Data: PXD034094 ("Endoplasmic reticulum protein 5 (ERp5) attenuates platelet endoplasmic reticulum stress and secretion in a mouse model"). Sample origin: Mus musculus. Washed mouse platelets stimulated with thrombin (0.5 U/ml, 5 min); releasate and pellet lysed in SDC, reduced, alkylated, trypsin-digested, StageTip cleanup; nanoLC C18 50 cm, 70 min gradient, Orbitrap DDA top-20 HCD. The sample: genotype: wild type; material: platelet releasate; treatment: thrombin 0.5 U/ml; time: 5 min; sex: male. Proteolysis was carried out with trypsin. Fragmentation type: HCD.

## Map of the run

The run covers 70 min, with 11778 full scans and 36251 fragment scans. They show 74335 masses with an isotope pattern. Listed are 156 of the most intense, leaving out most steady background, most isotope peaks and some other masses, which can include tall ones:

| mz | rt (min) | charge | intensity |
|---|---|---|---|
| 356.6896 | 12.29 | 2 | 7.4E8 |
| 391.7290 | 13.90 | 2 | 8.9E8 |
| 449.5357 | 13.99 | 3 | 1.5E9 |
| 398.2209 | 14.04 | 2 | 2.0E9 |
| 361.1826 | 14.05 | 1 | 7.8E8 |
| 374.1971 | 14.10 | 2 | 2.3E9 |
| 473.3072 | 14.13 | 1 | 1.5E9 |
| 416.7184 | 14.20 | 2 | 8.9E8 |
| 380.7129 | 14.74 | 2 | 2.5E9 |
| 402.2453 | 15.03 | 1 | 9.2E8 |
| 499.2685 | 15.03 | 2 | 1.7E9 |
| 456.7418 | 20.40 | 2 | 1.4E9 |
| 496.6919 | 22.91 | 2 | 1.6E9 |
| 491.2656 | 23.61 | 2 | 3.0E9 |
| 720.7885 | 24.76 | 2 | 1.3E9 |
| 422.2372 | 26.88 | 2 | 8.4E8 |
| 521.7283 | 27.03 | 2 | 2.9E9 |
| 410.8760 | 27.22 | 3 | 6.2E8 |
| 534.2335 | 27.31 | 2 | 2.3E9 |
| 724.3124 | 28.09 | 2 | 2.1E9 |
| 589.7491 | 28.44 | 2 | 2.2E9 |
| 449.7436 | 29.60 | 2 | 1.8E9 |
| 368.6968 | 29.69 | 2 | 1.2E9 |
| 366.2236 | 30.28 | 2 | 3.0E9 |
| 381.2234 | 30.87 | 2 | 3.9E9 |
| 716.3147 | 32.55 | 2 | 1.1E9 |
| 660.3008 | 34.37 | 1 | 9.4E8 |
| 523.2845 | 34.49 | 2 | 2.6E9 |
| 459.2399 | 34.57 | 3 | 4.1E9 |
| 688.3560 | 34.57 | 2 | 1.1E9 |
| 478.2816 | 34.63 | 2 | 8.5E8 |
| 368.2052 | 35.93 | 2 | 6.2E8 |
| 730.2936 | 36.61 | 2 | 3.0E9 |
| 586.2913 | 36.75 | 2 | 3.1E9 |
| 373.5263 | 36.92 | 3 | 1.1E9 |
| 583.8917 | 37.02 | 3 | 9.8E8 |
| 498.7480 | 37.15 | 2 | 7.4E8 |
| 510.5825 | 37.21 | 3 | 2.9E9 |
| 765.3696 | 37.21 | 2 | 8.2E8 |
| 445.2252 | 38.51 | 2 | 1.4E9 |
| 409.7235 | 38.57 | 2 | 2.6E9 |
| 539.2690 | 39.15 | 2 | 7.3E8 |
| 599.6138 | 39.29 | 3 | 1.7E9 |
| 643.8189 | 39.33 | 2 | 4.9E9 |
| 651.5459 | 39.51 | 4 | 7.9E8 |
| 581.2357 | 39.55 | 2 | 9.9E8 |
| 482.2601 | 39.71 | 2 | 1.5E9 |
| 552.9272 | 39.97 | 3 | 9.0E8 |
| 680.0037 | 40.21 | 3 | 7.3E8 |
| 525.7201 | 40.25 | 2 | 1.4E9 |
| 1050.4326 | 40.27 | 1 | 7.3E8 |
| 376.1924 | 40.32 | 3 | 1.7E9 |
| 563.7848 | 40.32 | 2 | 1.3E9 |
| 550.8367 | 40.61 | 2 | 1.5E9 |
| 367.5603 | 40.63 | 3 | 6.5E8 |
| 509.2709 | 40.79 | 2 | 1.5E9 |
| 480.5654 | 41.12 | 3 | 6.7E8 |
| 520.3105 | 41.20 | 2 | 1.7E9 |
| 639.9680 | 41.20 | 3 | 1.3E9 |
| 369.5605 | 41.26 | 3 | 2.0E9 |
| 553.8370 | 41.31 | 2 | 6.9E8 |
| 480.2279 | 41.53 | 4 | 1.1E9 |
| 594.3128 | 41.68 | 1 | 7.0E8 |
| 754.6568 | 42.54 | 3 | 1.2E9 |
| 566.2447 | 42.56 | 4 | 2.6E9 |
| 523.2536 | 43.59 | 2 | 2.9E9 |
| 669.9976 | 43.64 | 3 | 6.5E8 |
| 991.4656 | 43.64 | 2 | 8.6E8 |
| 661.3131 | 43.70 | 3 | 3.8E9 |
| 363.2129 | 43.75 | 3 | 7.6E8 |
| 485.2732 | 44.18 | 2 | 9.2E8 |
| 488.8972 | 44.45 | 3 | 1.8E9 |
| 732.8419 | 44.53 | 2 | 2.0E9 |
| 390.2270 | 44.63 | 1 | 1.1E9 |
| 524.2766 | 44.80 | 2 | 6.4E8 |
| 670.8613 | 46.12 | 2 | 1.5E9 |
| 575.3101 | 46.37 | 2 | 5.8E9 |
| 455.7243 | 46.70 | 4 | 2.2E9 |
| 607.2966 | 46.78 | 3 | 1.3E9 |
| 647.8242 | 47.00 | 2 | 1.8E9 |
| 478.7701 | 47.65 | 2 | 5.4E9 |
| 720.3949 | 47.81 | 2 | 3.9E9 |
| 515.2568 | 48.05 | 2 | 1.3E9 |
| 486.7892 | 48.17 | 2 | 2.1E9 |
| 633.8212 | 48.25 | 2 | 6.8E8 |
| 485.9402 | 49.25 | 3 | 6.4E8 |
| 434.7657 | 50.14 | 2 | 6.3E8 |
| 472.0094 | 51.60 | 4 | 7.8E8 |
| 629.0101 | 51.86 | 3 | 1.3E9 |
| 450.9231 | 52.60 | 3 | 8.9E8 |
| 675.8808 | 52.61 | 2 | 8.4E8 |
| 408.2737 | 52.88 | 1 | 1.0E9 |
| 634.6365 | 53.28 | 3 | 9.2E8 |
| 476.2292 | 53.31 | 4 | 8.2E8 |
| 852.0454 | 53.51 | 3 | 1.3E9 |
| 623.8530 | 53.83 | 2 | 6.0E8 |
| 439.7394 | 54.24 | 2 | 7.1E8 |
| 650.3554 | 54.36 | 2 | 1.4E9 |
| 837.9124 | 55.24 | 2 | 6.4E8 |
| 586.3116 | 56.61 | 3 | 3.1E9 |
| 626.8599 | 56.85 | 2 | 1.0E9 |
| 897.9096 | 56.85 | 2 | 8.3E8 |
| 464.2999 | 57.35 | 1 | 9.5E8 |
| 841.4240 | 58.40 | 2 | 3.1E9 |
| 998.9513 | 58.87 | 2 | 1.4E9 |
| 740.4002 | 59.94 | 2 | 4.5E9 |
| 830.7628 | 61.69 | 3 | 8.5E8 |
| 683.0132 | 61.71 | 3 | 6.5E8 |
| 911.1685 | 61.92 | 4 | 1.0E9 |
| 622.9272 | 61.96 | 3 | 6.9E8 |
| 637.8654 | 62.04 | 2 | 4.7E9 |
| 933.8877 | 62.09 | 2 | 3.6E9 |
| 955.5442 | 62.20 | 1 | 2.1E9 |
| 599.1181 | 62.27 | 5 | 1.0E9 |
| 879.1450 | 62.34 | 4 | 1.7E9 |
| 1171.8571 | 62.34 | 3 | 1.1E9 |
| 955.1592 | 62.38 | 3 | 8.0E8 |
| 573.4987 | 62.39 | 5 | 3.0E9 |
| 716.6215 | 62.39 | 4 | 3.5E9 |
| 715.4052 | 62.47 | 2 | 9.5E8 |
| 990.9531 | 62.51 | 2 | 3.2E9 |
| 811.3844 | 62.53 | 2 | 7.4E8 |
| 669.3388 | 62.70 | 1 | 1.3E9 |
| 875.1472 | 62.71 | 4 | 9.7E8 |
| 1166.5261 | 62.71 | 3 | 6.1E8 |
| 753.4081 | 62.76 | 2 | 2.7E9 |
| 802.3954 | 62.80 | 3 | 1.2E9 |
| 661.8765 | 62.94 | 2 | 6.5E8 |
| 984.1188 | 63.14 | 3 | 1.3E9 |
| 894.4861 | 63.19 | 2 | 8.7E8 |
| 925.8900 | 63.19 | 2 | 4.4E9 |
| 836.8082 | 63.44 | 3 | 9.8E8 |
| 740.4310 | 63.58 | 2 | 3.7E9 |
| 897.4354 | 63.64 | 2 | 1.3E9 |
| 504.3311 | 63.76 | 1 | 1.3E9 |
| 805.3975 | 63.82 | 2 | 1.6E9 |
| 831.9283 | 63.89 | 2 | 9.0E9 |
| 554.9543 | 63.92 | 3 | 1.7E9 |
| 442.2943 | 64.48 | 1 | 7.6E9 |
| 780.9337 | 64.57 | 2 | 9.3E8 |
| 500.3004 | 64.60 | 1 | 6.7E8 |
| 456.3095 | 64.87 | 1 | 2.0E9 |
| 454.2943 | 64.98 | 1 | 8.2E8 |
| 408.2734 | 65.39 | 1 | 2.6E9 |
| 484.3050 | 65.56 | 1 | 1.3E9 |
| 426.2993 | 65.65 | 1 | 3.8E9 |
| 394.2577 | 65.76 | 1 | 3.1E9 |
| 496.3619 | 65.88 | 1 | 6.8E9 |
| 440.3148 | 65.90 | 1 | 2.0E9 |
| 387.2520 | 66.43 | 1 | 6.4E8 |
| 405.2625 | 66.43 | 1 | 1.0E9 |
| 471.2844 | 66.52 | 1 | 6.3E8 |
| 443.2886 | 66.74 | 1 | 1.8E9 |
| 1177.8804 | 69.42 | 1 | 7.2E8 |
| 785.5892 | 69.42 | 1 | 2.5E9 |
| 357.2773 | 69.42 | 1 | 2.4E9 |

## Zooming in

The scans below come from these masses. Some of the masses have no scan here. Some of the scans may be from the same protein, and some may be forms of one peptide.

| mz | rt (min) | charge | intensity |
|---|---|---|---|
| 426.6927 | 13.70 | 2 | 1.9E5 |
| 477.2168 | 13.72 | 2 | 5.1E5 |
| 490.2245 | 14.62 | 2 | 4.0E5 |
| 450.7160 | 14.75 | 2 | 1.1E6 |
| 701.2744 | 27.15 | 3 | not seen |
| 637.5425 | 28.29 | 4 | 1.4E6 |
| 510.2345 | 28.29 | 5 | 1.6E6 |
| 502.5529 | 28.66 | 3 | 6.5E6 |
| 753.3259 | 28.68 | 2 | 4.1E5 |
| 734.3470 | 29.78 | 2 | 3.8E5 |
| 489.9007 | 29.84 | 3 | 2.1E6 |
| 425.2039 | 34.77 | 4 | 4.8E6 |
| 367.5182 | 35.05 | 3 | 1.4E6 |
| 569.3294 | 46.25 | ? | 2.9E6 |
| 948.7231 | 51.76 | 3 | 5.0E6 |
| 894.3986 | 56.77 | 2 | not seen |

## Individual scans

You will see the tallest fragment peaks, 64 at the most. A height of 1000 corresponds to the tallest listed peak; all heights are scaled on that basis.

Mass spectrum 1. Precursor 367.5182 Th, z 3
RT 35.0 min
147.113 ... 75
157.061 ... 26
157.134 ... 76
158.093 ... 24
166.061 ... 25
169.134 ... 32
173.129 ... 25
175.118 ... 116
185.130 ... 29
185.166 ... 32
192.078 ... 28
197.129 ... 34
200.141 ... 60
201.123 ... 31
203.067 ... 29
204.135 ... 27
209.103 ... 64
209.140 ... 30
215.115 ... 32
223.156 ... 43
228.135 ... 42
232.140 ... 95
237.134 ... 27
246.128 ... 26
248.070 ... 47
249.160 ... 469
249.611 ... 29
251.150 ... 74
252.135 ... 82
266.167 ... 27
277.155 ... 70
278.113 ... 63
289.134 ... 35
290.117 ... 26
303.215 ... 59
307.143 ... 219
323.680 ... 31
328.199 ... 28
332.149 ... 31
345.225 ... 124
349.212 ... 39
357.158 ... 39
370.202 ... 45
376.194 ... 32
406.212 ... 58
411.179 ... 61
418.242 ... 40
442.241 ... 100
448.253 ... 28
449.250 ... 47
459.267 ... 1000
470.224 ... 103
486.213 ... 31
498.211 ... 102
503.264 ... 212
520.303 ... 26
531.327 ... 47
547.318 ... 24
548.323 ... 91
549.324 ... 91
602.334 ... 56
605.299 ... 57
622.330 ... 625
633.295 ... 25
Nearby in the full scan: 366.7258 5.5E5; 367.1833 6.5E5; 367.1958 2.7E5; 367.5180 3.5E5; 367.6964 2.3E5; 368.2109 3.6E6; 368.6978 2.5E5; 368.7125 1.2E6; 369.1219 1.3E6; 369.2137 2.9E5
Best match: SC[+57.0215]LHVPVC[+57.0215]K as its M+1 isotope [near certain, 99%]
Protein: Properdin (Cfp, P11680)
Peak assignments:
147.113,y1
307.143,y2
406.212,y3
503.264,y4
252.135,y4++
602.334,y5
370.202,y6++
248.070,b2
498.211,b4
249.611,b4++
289.134,y2-H2O
290.117,y2-NH3

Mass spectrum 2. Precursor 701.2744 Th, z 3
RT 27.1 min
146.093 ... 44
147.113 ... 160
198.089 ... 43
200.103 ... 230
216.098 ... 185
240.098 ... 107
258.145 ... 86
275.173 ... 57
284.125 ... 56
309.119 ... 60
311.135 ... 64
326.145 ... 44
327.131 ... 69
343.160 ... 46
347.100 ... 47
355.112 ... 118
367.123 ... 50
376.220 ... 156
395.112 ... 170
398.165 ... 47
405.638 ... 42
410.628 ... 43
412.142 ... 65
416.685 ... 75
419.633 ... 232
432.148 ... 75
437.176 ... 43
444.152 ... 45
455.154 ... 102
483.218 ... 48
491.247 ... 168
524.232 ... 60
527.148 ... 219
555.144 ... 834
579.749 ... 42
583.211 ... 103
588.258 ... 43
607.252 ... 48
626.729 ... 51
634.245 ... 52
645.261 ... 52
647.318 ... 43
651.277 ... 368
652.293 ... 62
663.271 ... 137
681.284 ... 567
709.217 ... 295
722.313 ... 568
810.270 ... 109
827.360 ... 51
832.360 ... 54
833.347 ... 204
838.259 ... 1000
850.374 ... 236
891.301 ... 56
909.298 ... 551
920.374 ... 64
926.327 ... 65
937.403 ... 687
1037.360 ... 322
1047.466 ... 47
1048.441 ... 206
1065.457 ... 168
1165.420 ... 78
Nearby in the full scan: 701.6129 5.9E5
Best match: C[+39.9949]GGHC[+57.0215]PGEAQQSQAC[+57.0215]DTQK [likely, 70%]
Protein: Properdin (Cfp, P11680), if the peptide is right
Peak assignments:
147.113,y1
275.173,y2
376.220,y3
491.247,y4
651.277,y5
326.145,y5++
722.313,y6
850.374,y7
937.403,y8
1065.457,y9
395.112,b4
555.144,b5
709.217,b7
355.112,b7++
838.259,b8
419.633,b8++
909.298,b9
455.154,b9++
1037.360,b10
1165.420,b11
583.211,b11++
626.729,b12++
258.145,y2-NH3
634.245,y5-NH3
832.360,y7-H2O
833.347,y7-NH3
416.685,y7-H2O++
920.374,y8-NH3
1047.466,y9-H2O
1048.441,y9-NH3
524.232,y9-H2O++
588.258,y10-H2O++
410.628,b8-H2O++
527.148,a5
810.270,a8
198.089,int QS-H2O
200.103,int AQ
216.098,int QS
284.125,int PGE
347.100,int AC[+57.0215]D
412.142,int GGHC[+57.0215]
444.152,int C[+57.0215]PGE
483.218,int PGEAQ

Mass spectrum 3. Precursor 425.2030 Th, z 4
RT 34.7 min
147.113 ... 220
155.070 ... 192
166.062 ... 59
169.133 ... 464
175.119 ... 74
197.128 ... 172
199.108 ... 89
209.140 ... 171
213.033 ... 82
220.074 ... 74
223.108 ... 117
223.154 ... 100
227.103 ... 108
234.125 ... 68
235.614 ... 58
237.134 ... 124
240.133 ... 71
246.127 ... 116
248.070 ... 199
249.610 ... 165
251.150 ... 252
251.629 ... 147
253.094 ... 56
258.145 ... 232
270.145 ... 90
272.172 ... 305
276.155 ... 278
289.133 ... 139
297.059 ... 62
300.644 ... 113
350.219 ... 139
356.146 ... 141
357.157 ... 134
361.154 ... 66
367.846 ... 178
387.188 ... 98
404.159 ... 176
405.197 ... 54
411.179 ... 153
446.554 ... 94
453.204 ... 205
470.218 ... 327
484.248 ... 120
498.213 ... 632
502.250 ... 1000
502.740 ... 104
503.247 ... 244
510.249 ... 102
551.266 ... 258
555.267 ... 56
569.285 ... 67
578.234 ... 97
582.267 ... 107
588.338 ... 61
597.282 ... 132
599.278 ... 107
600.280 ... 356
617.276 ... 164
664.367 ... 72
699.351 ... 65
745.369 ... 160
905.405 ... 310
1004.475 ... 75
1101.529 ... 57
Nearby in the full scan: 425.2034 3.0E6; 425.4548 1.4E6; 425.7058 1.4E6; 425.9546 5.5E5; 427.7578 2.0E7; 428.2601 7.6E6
Best match: SC[+57.0215]LHVPVC[+57.0215]KDPEEK [near certain, 99%]
Protein: Properdin (Cfp, P11680)
Peak assignments:
147.113,y1
276.155,y2
405.197,y3
502.250,y4
251.629,y4++
617.276,y5
745.369,y6
905.405,y7
453.204,y7++
1004.475,y8
502.740,y8++
1101.529,y9
551.266,y9++
367.846,y9+++
446.554,y11+++
484.248,y12+++
248.070,b2
361.154,b3
498.213,b4
249.610,b4++
597.282,b5
258.145,y2-H2O
387.188,y3-H2O
220.074,a2
470.218,a4
569.285,a5
169.133,int VP-CO
197.128,int VP
199.108,int PE-CO
209.140,int HV-CO
223.154,int LH-CO
227.103,int PE
237.134,int HV
251.150,int LH
289.133,int C[+57.0215]K
350.219,int LHV
356.146,int PEE
357.157,int PVC[+57.0215]
404.159,int C[+57.0215]KD
411.179,int C[+57.0215]LH
510.249,int C[+57.0215]LHV
600.280,int PVC[+57.0215]KD

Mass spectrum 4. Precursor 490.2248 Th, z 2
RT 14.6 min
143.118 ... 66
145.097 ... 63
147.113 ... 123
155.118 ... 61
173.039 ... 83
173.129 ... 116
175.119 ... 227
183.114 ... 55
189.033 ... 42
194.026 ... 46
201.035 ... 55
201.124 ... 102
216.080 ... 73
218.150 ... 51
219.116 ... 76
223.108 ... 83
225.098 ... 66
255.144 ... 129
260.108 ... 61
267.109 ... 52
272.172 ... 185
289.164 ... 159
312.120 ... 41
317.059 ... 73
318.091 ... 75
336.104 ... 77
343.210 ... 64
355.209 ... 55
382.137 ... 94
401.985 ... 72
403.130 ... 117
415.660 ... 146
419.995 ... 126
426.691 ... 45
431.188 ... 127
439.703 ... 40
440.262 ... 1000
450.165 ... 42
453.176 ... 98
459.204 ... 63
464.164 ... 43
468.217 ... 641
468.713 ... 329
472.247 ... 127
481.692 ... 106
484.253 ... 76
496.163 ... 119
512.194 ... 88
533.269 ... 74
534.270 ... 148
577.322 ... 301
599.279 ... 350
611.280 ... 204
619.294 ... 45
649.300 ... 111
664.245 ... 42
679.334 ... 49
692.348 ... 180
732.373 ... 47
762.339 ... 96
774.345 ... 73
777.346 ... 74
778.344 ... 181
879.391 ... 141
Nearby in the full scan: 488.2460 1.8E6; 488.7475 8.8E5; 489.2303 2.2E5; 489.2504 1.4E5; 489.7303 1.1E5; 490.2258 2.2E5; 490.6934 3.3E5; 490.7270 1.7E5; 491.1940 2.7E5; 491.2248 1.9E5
Best match: [+26.0157]-TC[+57.0215]DHPAPR [very likely, 90%]
Protein: Properdin (Cfp, P11680)
Peak assignments:
175.119,y1
272.172,y2
343.210,y3
440.262,y4
577.322,y5
289.164,y5++
692.348,y6
426.691,y7++
403.130,b3
255.144,y2-NH3
260.108,a2

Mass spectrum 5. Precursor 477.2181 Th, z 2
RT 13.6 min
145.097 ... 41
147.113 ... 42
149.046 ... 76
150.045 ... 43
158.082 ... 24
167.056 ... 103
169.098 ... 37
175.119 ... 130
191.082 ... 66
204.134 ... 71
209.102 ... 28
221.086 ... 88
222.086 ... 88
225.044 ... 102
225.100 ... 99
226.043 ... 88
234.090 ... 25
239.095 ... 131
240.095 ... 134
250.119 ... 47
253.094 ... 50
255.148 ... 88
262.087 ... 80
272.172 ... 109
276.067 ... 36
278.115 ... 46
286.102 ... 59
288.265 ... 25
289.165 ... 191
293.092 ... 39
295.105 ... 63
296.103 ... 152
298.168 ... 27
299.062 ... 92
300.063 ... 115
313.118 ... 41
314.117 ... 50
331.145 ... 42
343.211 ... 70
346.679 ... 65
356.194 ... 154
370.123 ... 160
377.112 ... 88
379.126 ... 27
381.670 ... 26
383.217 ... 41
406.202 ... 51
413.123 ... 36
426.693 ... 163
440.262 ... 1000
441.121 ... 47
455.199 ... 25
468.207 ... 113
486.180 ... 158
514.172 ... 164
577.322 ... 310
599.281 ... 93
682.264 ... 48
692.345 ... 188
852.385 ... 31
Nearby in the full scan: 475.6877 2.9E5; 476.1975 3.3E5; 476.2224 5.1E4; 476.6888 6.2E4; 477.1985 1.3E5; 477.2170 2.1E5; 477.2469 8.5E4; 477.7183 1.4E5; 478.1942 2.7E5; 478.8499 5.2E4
Relative to scan 4, this peptide measures about 26.01 Da lighter. Shared peaks include scan 4's y1, y2, y3, y4, y5, y5++, y6 and y7++. Moved by the same mass: scan 4's b3 to 377.112.
Best match: TC[+57.0215]DHPAPR [near certain, 99%]
Protein: Properdin (Cfp, P11680)
Peak assignments:
175.119,y1
272.172,y2
343.211,y3
440.262,y4
577.322,y5
289.165,y5++
692.345,y6
346.679,y6++
852.385,y7
426.693,y7++
262.087,b2
377.112,b3
514.172,b4
682.264,b6
255.148,y2-NH3
234.090,a2
486.180,a4
468.207,p-H2O++
169.098,int PA
225.100,int DH-CO
253.094,int DH
276.067,int C[+57.0215]D
413.123,int C[+57.0215]DH

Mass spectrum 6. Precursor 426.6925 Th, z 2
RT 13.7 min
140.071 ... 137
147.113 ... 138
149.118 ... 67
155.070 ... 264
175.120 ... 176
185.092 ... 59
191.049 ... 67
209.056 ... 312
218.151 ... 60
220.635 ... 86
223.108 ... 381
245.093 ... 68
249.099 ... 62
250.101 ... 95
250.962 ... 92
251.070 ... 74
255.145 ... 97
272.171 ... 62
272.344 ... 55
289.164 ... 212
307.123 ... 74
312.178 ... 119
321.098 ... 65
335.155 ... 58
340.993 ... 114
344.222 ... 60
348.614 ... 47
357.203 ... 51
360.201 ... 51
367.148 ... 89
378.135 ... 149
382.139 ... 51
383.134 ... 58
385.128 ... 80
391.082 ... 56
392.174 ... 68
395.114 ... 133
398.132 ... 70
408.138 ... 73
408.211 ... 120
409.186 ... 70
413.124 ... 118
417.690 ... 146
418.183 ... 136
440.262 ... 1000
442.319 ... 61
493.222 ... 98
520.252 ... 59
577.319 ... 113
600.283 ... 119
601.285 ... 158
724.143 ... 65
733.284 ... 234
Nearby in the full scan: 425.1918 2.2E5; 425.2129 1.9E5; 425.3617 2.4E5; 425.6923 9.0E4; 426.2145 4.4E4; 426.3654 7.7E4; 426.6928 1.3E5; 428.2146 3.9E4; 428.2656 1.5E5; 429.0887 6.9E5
Against scan 5, the neutral mass is about 101.05 Da lighter. The two peak together, so the shorter may have broken off the longer in the ion source. Shared peaks include scan 5's y1, y2, y4, y5 and y5++. Moved by the same mass: scan 5's b4 to 413.124 (b3 here).
Best match: C[+57.0215]DHPAPR [likely, 80%]
Protein: Properdin (Cfp, P11680), if the peptide is right
Peak assignments:
175.120,y1
272.171,y2
440.262,y4
220.635,y4++
577.319,y5
289.164,y5++
413.124,b3
255.145,y2-NH3
395.114,b3-H2O
385.128,a3
417.690,p-H2O++
418.183,p-NH3++

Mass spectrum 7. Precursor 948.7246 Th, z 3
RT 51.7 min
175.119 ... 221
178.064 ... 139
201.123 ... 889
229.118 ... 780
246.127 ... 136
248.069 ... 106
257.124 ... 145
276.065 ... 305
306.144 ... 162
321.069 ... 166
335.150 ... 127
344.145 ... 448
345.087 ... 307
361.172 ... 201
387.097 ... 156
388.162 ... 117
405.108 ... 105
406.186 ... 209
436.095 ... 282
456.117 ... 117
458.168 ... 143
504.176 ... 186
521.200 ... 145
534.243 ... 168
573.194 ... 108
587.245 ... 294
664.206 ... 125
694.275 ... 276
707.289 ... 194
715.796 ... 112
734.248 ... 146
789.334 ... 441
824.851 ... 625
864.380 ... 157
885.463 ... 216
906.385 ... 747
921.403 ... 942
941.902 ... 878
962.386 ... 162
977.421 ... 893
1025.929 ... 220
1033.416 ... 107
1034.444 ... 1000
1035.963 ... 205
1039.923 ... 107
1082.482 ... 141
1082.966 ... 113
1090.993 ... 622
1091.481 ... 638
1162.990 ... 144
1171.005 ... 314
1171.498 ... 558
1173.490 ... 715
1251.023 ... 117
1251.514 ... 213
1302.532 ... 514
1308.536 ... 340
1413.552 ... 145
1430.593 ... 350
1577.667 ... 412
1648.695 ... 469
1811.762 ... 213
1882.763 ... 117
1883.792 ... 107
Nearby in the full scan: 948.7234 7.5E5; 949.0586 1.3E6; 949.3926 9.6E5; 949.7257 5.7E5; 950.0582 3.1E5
Best match: VEDC[+57.0215]C[+57.0215]LNAAYAFQEHDGGLC[+57.0215]QAC[+57.0215]R [near certain, 99%]
Protein: Properdin (Cfp, P11680)
Peak assignments:
175.119,y1
335.150,y2
406.186,y3
534.243,y4
694.275,y5
864.380,y7
921.403,y8
1173.490,y10
587.245,y10++
1302.532,y11
1430.593,y12
715.796,y12++
1577.667,y13
789.334,y13++
1648.695,y14
824.851,y14++
1811.762,y15
906.385,y15++
941.902,y16++
977.421,y17++
1034.444,y18++
1090.993,y19++
1171.005,y20++
1251.023,y21++
1308.536,y22++
229.118,b2
344.145,b3
504.176,b4
664.206,b5
1033.416,b9
1413.552,y12-NH3
707.289,y12-NH3++
1025.929,y18-NH3++
201.123,a2
248.069,int DC[+57.0215]-CO
257.124,int NAA
276.065,int DC[+57.0215]
306.144,int AAY
321.069,int C[+57.0215]C[+57.0215]
387.097,int EDC[+57.0215]-H2O
388.162,int C[+57.0215]LN
405.108,int EDC[+57.0215]
436.095,int DC[+57.0215]C[+57.0215]
1171.498,y20++ isotope

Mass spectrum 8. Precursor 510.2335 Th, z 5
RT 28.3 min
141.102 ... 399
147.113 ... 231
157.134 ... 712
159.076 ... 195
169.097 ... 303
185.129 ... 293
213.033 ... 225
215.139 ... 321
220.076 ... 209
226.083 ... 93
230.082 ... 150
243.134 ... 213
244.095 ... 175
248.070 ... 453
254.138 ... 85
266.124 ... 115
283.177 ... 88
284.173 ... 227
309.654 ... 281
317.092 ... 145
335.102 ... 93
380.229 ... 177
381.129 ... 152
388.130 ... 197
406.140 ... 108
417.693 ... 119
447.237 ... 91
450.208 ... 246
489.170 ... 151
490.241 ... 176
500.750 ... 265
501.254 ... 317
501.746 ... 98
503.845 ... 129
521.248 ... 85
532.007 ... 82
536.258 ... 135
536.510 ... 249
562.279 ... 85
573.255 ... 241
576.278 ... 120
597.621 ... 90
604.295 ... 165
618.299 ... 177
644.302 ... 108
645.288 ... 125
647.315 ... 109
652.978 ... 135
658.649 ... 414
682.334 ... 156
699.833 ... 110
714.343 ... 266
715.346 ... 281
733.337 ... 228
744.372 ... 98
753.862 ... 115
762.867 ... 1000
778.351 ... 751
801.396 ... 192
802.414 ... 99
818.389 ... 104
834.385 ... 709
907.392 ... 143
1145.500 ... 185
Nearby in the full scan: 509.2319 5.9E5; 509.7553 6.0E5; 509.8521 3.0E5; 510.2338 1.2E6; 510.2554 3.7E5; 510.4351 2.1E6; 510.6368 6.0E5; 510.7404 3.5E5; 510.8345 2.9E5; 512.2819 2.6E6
Best match: SC[+57.0215]SAPAPSHQPPGKPC[+57.0215]SGPAYEHK [near certain, 99%]
Protein: Properdin (Cfp, P11680)
Peak assignments:
147.113,y1
284.173,y2
576.278,y4
647.315,y5
744.372,y6
801.396,y7
1145.500,y10
573.255,y10++
714.343,y13++
762.867,y14++
658.649,y18+++
682.334,y19+++
248.070,b2
335.102,b3
406.140,b4
753.862,y14-H2O++
818.389,y15-NH3++
317.092,b3-H2O
388.130,b4-H2O
220.076,a2
283.177,int PGK
380.229,int PPGK
450.208,int PSHQ
490.241,int PAPSH
618.299,int PAPSHQ

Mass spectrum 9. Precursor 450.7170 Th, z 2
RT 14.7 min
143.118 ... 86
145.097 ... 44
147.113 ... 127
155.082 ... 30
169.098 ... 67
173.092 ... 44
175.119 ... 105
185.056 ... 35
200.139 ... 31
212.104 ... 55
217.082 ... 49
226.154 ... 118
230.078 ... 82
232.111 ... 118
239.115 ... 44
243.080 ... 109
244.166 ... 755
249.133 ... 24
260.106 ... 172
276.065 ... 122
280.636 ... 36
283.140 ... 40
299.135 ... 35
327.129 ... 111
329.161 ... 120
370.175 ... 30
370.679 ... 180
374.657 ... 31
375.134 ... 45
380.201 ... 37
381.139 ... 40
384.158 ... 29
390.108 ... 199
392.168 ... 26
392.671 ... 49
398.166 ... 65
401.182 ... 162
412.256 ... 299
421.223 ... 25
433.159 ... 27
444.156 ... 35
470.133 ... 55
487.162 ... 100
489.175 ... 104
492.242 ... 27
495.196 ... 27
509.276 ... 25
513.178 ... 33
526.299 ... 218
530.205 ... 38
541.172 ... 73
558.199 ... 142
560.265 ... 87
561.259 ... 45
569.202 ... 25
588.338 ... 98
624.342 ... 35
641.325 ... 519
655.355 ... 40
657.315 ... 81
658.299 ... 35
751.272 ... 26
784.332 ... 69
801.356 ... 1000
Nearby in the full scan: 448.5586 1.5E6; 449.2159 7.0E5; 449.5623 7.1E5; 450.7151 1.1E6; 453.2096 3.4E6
Best match: VC[+57.0215]DNPAPK [near certain, 99%]
Protein: Properdin (Cfp, P11680)
Peak assignments:
147.113,y1
244.166,y2
412.256,y4
526.299,y5
641.325,y6
801.356,y7
401.182,y7++
260.106,b2
375.134,b3
489.175,b4
226.154,y2-H2O
509.276,y5-NH3
784.332,y7-NH3
392.671,y7-NH3++
569.202,b5-NH3
232.111,a2
169.098,int PA
212.104,int NP
230.078,int DN
276.065,int C[+57.0215]D
283.140,int NPA
327.129,int DNP
390.108,int C[+57.0215]DN
398.166,int DNPA
487.162,int C[+57.0215]DNP

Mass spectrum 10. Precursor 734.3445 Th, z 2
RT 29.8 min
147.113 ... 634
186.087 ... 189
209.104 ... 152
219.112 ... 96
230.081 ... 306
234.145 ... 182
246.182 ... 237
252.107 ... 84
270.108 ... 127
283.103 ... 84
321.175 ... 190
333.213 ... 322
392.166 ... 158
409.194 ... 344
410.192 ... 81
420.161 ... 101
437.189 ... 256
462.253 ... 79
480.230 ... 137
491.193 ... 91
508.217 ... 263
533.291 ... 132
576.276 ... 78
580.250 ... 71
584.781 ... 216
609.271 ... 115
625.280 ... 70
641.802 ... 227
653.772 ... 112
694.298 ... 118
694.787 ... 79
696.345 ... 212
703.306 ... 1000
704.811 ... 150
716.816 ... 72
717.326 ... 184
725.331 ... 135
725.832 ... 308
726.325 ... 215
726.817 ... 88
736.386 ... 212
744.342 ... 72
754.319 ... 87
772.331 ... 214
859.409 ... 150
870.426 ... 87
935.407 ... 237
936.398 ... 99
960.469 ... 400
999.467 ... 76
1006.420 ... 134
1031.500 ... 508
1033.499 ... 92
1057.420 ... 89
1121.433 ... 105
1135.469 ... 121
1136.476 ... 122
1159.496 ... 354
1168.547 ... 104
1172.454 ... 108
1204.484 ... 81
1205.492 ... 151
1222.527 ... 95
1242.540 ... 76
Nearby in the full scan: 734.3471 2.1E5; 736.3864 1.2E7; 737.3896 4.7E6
Best match: ANNHATYYAESVK [near certain, 99%]
Protein: a variant or close relative of Igh protein (Igh, Q80ZI7)
Peak assignments:
147.113,y1
246.182,y2
333.213,y3
462.253,y4
533.291,y5
696.345,y6
859.409,y7
960.469,y8
1031.500,y9
1168.547,y10
584.781,y10++
641.802,y11++
186.087,b2
437.189,b4
508.217,b5
609.271,b6
772.331,b7
935.407,b8
1006.420,b9
1135.469,b10
1222.527,b11
576.276,y10-NH3++
283.103,b3-NH3
420.161,b4-NH3
491.193,b5-NH3
754.319,b7-H2O
1204.484,b11-H2O
1205.492,b11-NH3
409.194,a4
480.230,a5
744.342,a7
725.331,p-H2O++
725.832,p-NH3++
209.104,int HA
252.107,int NH
1136.476,b10 isotope

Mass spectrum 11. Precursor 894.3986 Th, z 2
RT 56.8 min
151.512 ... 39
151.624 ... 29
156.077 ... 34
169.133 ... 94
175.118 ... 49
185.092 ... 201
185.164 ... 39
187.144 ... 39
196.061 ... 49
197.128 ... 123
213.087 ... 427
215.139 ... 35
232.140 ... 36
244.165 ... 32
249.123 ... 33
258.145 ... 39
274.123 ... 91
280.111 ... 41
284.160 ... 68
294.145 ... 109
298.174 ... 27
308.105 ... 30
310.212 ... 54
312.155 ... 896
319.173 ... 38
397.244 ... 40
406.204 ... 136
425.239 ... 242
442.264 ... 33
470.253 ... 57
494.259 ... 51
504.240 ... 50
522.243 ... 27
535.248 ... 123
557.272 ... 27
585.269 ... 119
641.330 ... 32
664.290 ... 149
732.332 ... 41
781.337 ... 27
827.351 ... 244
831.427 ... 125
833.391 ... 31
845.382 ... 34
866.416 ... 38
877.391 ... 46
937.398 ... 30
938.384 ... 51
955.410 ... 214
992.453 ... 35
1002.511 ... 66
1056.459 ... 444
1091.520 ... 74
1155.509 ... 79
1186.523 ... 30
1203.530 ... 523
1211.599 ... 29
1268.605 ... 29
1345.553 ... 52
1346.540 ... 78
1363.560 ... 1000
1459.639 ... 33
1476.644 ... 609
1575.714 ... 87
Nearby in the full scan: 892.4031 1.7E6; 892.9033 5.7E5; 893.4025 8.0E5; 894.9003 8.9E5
Best match: DPVLC[+57.0215]FTQYEESSGR [near certain, 99%]
Protein: Properdin (Cfp, P11680)
Peak assignments:
175.118,y1
232.140,y2
319.173,y3
406.204,y4
535.248,y5
664.290,y6
827.351,y7
955.410,y8
1056.459,y9
1203.530,y10
1363.560,y11
1476.644,y12
1575.714,y13
213.087,b2
312.155,b3
425.239,b4
585.269,b5
732.332,b6
833.391,b7
937.398,y8-H2O
938.384,y8-NH3
1345.553,y11-H2O
1346.540,y11-NH3
294.145,b3-H2O
185.092,a2
284.160,a3
397.244,a4
557.272,a5
169.133,int PV-CO
197.128,int PV
249.123,int FT
274.123,int LC[+57.0215]
280.111,int C[+57.0215]F-CO
308.105,int C[+57.0215]F
310.212,int PVL

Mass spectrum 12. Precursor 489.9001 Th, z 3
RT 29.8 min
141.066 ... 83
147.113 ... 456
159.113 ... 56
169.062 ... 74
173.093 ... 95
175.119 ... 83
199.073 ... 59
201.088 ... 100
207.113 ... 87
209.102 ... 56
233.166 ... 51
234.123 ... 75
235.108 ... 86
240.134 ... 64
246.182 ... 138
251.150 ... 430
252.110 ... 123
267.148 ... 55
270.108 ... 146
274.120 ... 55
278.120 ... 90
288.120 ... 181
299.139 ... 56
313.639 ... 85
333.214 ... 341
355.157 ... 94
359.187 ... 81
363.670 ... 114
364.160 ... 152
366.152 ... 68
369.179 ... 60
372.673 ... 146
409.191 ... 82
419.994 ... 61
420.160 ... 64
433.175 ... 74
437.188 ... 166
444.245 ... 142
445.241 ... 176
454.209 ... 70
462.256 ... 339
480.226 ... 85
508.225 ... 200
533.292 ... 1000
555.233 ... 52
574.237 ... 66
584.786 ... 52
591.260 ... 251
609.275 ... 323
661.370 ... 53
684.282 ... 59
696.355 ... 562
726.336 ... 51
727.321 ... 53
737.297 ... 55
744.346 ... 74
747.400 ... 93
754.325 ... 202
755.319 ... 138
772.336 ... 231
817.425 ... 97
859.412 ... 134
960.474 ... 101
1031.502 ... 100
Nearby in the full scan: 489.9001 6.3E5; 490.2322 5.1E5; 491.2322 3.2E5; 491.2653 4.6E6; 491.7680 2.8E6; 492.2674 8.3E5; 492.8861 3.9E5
The same neutral mass as scan 10, at another charge and at about the same time. The peaks in common include that scan's y3, y4, y5, y6, y7, y8, y9 and y10++.
Best match: ANNHATYYAESVK [near certain, 99%]
Protein: a variant or close relative of Igh protein (Igh, Q80ZI7)
Peak assignments:
147.113,y1
246.182,y2
333.214,y3
462.256,y4
533.292,y5
267.148,y5++
696.355,y6
859.412,y7
960.474,y8
1031.502,y9
584.786,y10++
437.188,b4
508.225,b5
609.275,b6
772.336,b7
444.245,y4-H2O
169.062,b2-NH3
420.160,b4-NH3
591.260,b6-H2O
754.325,b7-H2O
409.191,a4
744.346,a7
173.093,int AT
201.088,int AE
207.113,int YA-CO
209.102,int HA
235.108,int YA
252.110,int NH
270.108,int AES-H2O
288.120,int AES
366.152,int NNH

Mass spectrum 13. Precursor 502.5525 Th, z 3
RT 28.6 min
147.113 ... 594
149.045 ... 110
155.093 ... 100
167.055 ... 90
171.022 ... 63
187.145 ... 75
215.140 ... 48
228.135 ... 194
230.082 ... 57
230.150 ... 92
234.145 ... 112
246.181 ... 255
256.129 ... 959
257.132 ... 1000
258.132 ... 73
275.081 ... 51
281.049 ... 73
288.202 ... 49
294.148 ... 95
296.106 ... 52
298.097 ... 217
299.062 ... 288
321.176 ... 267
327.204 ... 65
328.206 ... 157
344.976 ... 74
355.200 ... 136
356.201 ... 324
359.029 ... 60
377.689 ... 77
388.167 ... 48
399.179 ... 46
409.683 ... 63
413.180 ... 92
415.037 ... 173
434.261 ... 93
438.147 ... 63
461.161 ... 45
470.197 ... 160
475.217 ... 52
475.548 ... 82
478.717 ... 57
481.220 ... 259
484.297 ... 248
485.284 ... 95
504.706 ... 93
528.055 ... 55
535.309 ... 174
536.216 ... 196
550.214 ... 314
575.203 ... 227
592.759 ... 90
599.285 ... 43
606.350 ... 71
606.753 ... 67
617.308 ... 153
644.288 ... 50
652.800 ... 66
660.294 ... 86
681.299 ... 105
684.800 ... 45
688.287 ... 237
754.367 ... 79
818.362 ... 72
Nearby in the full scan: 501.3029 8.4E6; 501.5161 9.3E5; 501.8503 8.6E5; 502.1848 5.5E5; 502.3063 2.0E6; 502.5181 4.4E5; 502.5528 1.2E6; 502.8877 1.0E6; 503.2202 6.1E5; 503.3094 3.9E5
Best match: HC[+57.0215]YNIHNC[+57.0215]IM[+15.9949]K [near certain, 99%]
Protein: Properdin (Cfp, P11680)
Peak assignments:
147.113,y1
294.148,y2
681.299,y5
818.362,y6
409.683,y6++
684.800,y10++
298.097,b2
461.161,b3
575.203,b4
688.287,b5
413.180,b6++
470.197,b7++
550.214,b8++
606.753,b9++
230.150,y2-CH4SO
617.308,y5-CH4SO
754.367,y6-CH4SO
377.689,y6-CH4SO++
652.800,y10-CH4SO++
660.294,a5
481.220,p-CH4SO+++
388.167,int NC[+57.0215]I
438.147,int C[+57.0215]YN

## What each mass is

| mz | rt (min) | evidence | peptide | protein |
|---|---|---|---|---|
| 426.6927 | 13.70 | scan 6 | C[+57.0215]DHPAPR (uncertain) | Cfp, if the peptide is right |
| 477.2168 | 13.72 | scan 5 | TC[+57.0215]DHPAPR | Cfp |
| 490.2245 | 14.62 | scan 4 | [+26.0157]-TC[+57.0215]DHPAPR | Cfp |
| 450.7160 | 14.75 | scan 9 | VC[+57.0215]DNPAPK | Cfp |
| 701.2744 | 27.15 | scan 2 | C[+39.9949]GGHC[+57.0215]PGEAQQSQAC[+57.0215]DTQK (uncertain) | Cfp, if the peptide is right |
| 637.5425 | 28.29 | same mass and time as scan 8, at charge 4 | SC[+57.0215]SAPAPSHQPPGKPC[+57.0215]SGPAYEHK | Cfp |
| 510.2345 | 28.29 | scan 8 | SC[+57.0215]SAPAPSHQPPGKPC[+57.0215]SGPAYEHK | Cfp |
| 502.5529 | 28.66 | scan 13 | HC[+57.0215]YNIHNC[+57.0215]IM[+15.9949]K | Cfp |
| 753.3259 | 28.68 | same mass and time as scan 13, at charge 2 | HC[+57.0215]YNIHNC[+57.0215]IM[+15.9949]K | Cfp |
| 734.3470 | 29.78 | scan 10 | ANNHATYYAESVK | a variant or close relative of Igh |
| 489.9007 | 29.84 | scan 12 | ANNHATYYAESVK | a variant or close relative of Igh |
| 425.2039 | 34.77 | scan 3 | SC[+57.0215]LHVPVC[+57.0215]KDPEEK | Cfp |
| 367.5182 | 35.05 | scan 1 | SC[+57.0215]LHVPVC[+57.0215]K as its M+1 isotope | Cfp |
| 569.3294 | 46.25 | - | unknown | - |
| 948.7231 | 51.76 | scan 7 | VEDC[+57.0215]C[+57.0215]LNAAYAFQEHDGGLC[+57.0215]QAC[+57.0215]R | Cfp |
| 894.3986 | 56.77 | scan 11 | DPVLC[+57.0215]FTQYEESSGR | Cfp |

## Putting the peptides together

- Scans 1, 3, 4, 5, 7, 8, 9, 11 and 13: 8 peptides of Properdin (Cfp, P11680). These scans cover residues 24-38, 49-72, 158-165, 219-242, 279-286, 364-374 and 449-462 of its 464 residues. Scans 2 and 6 may belong here too.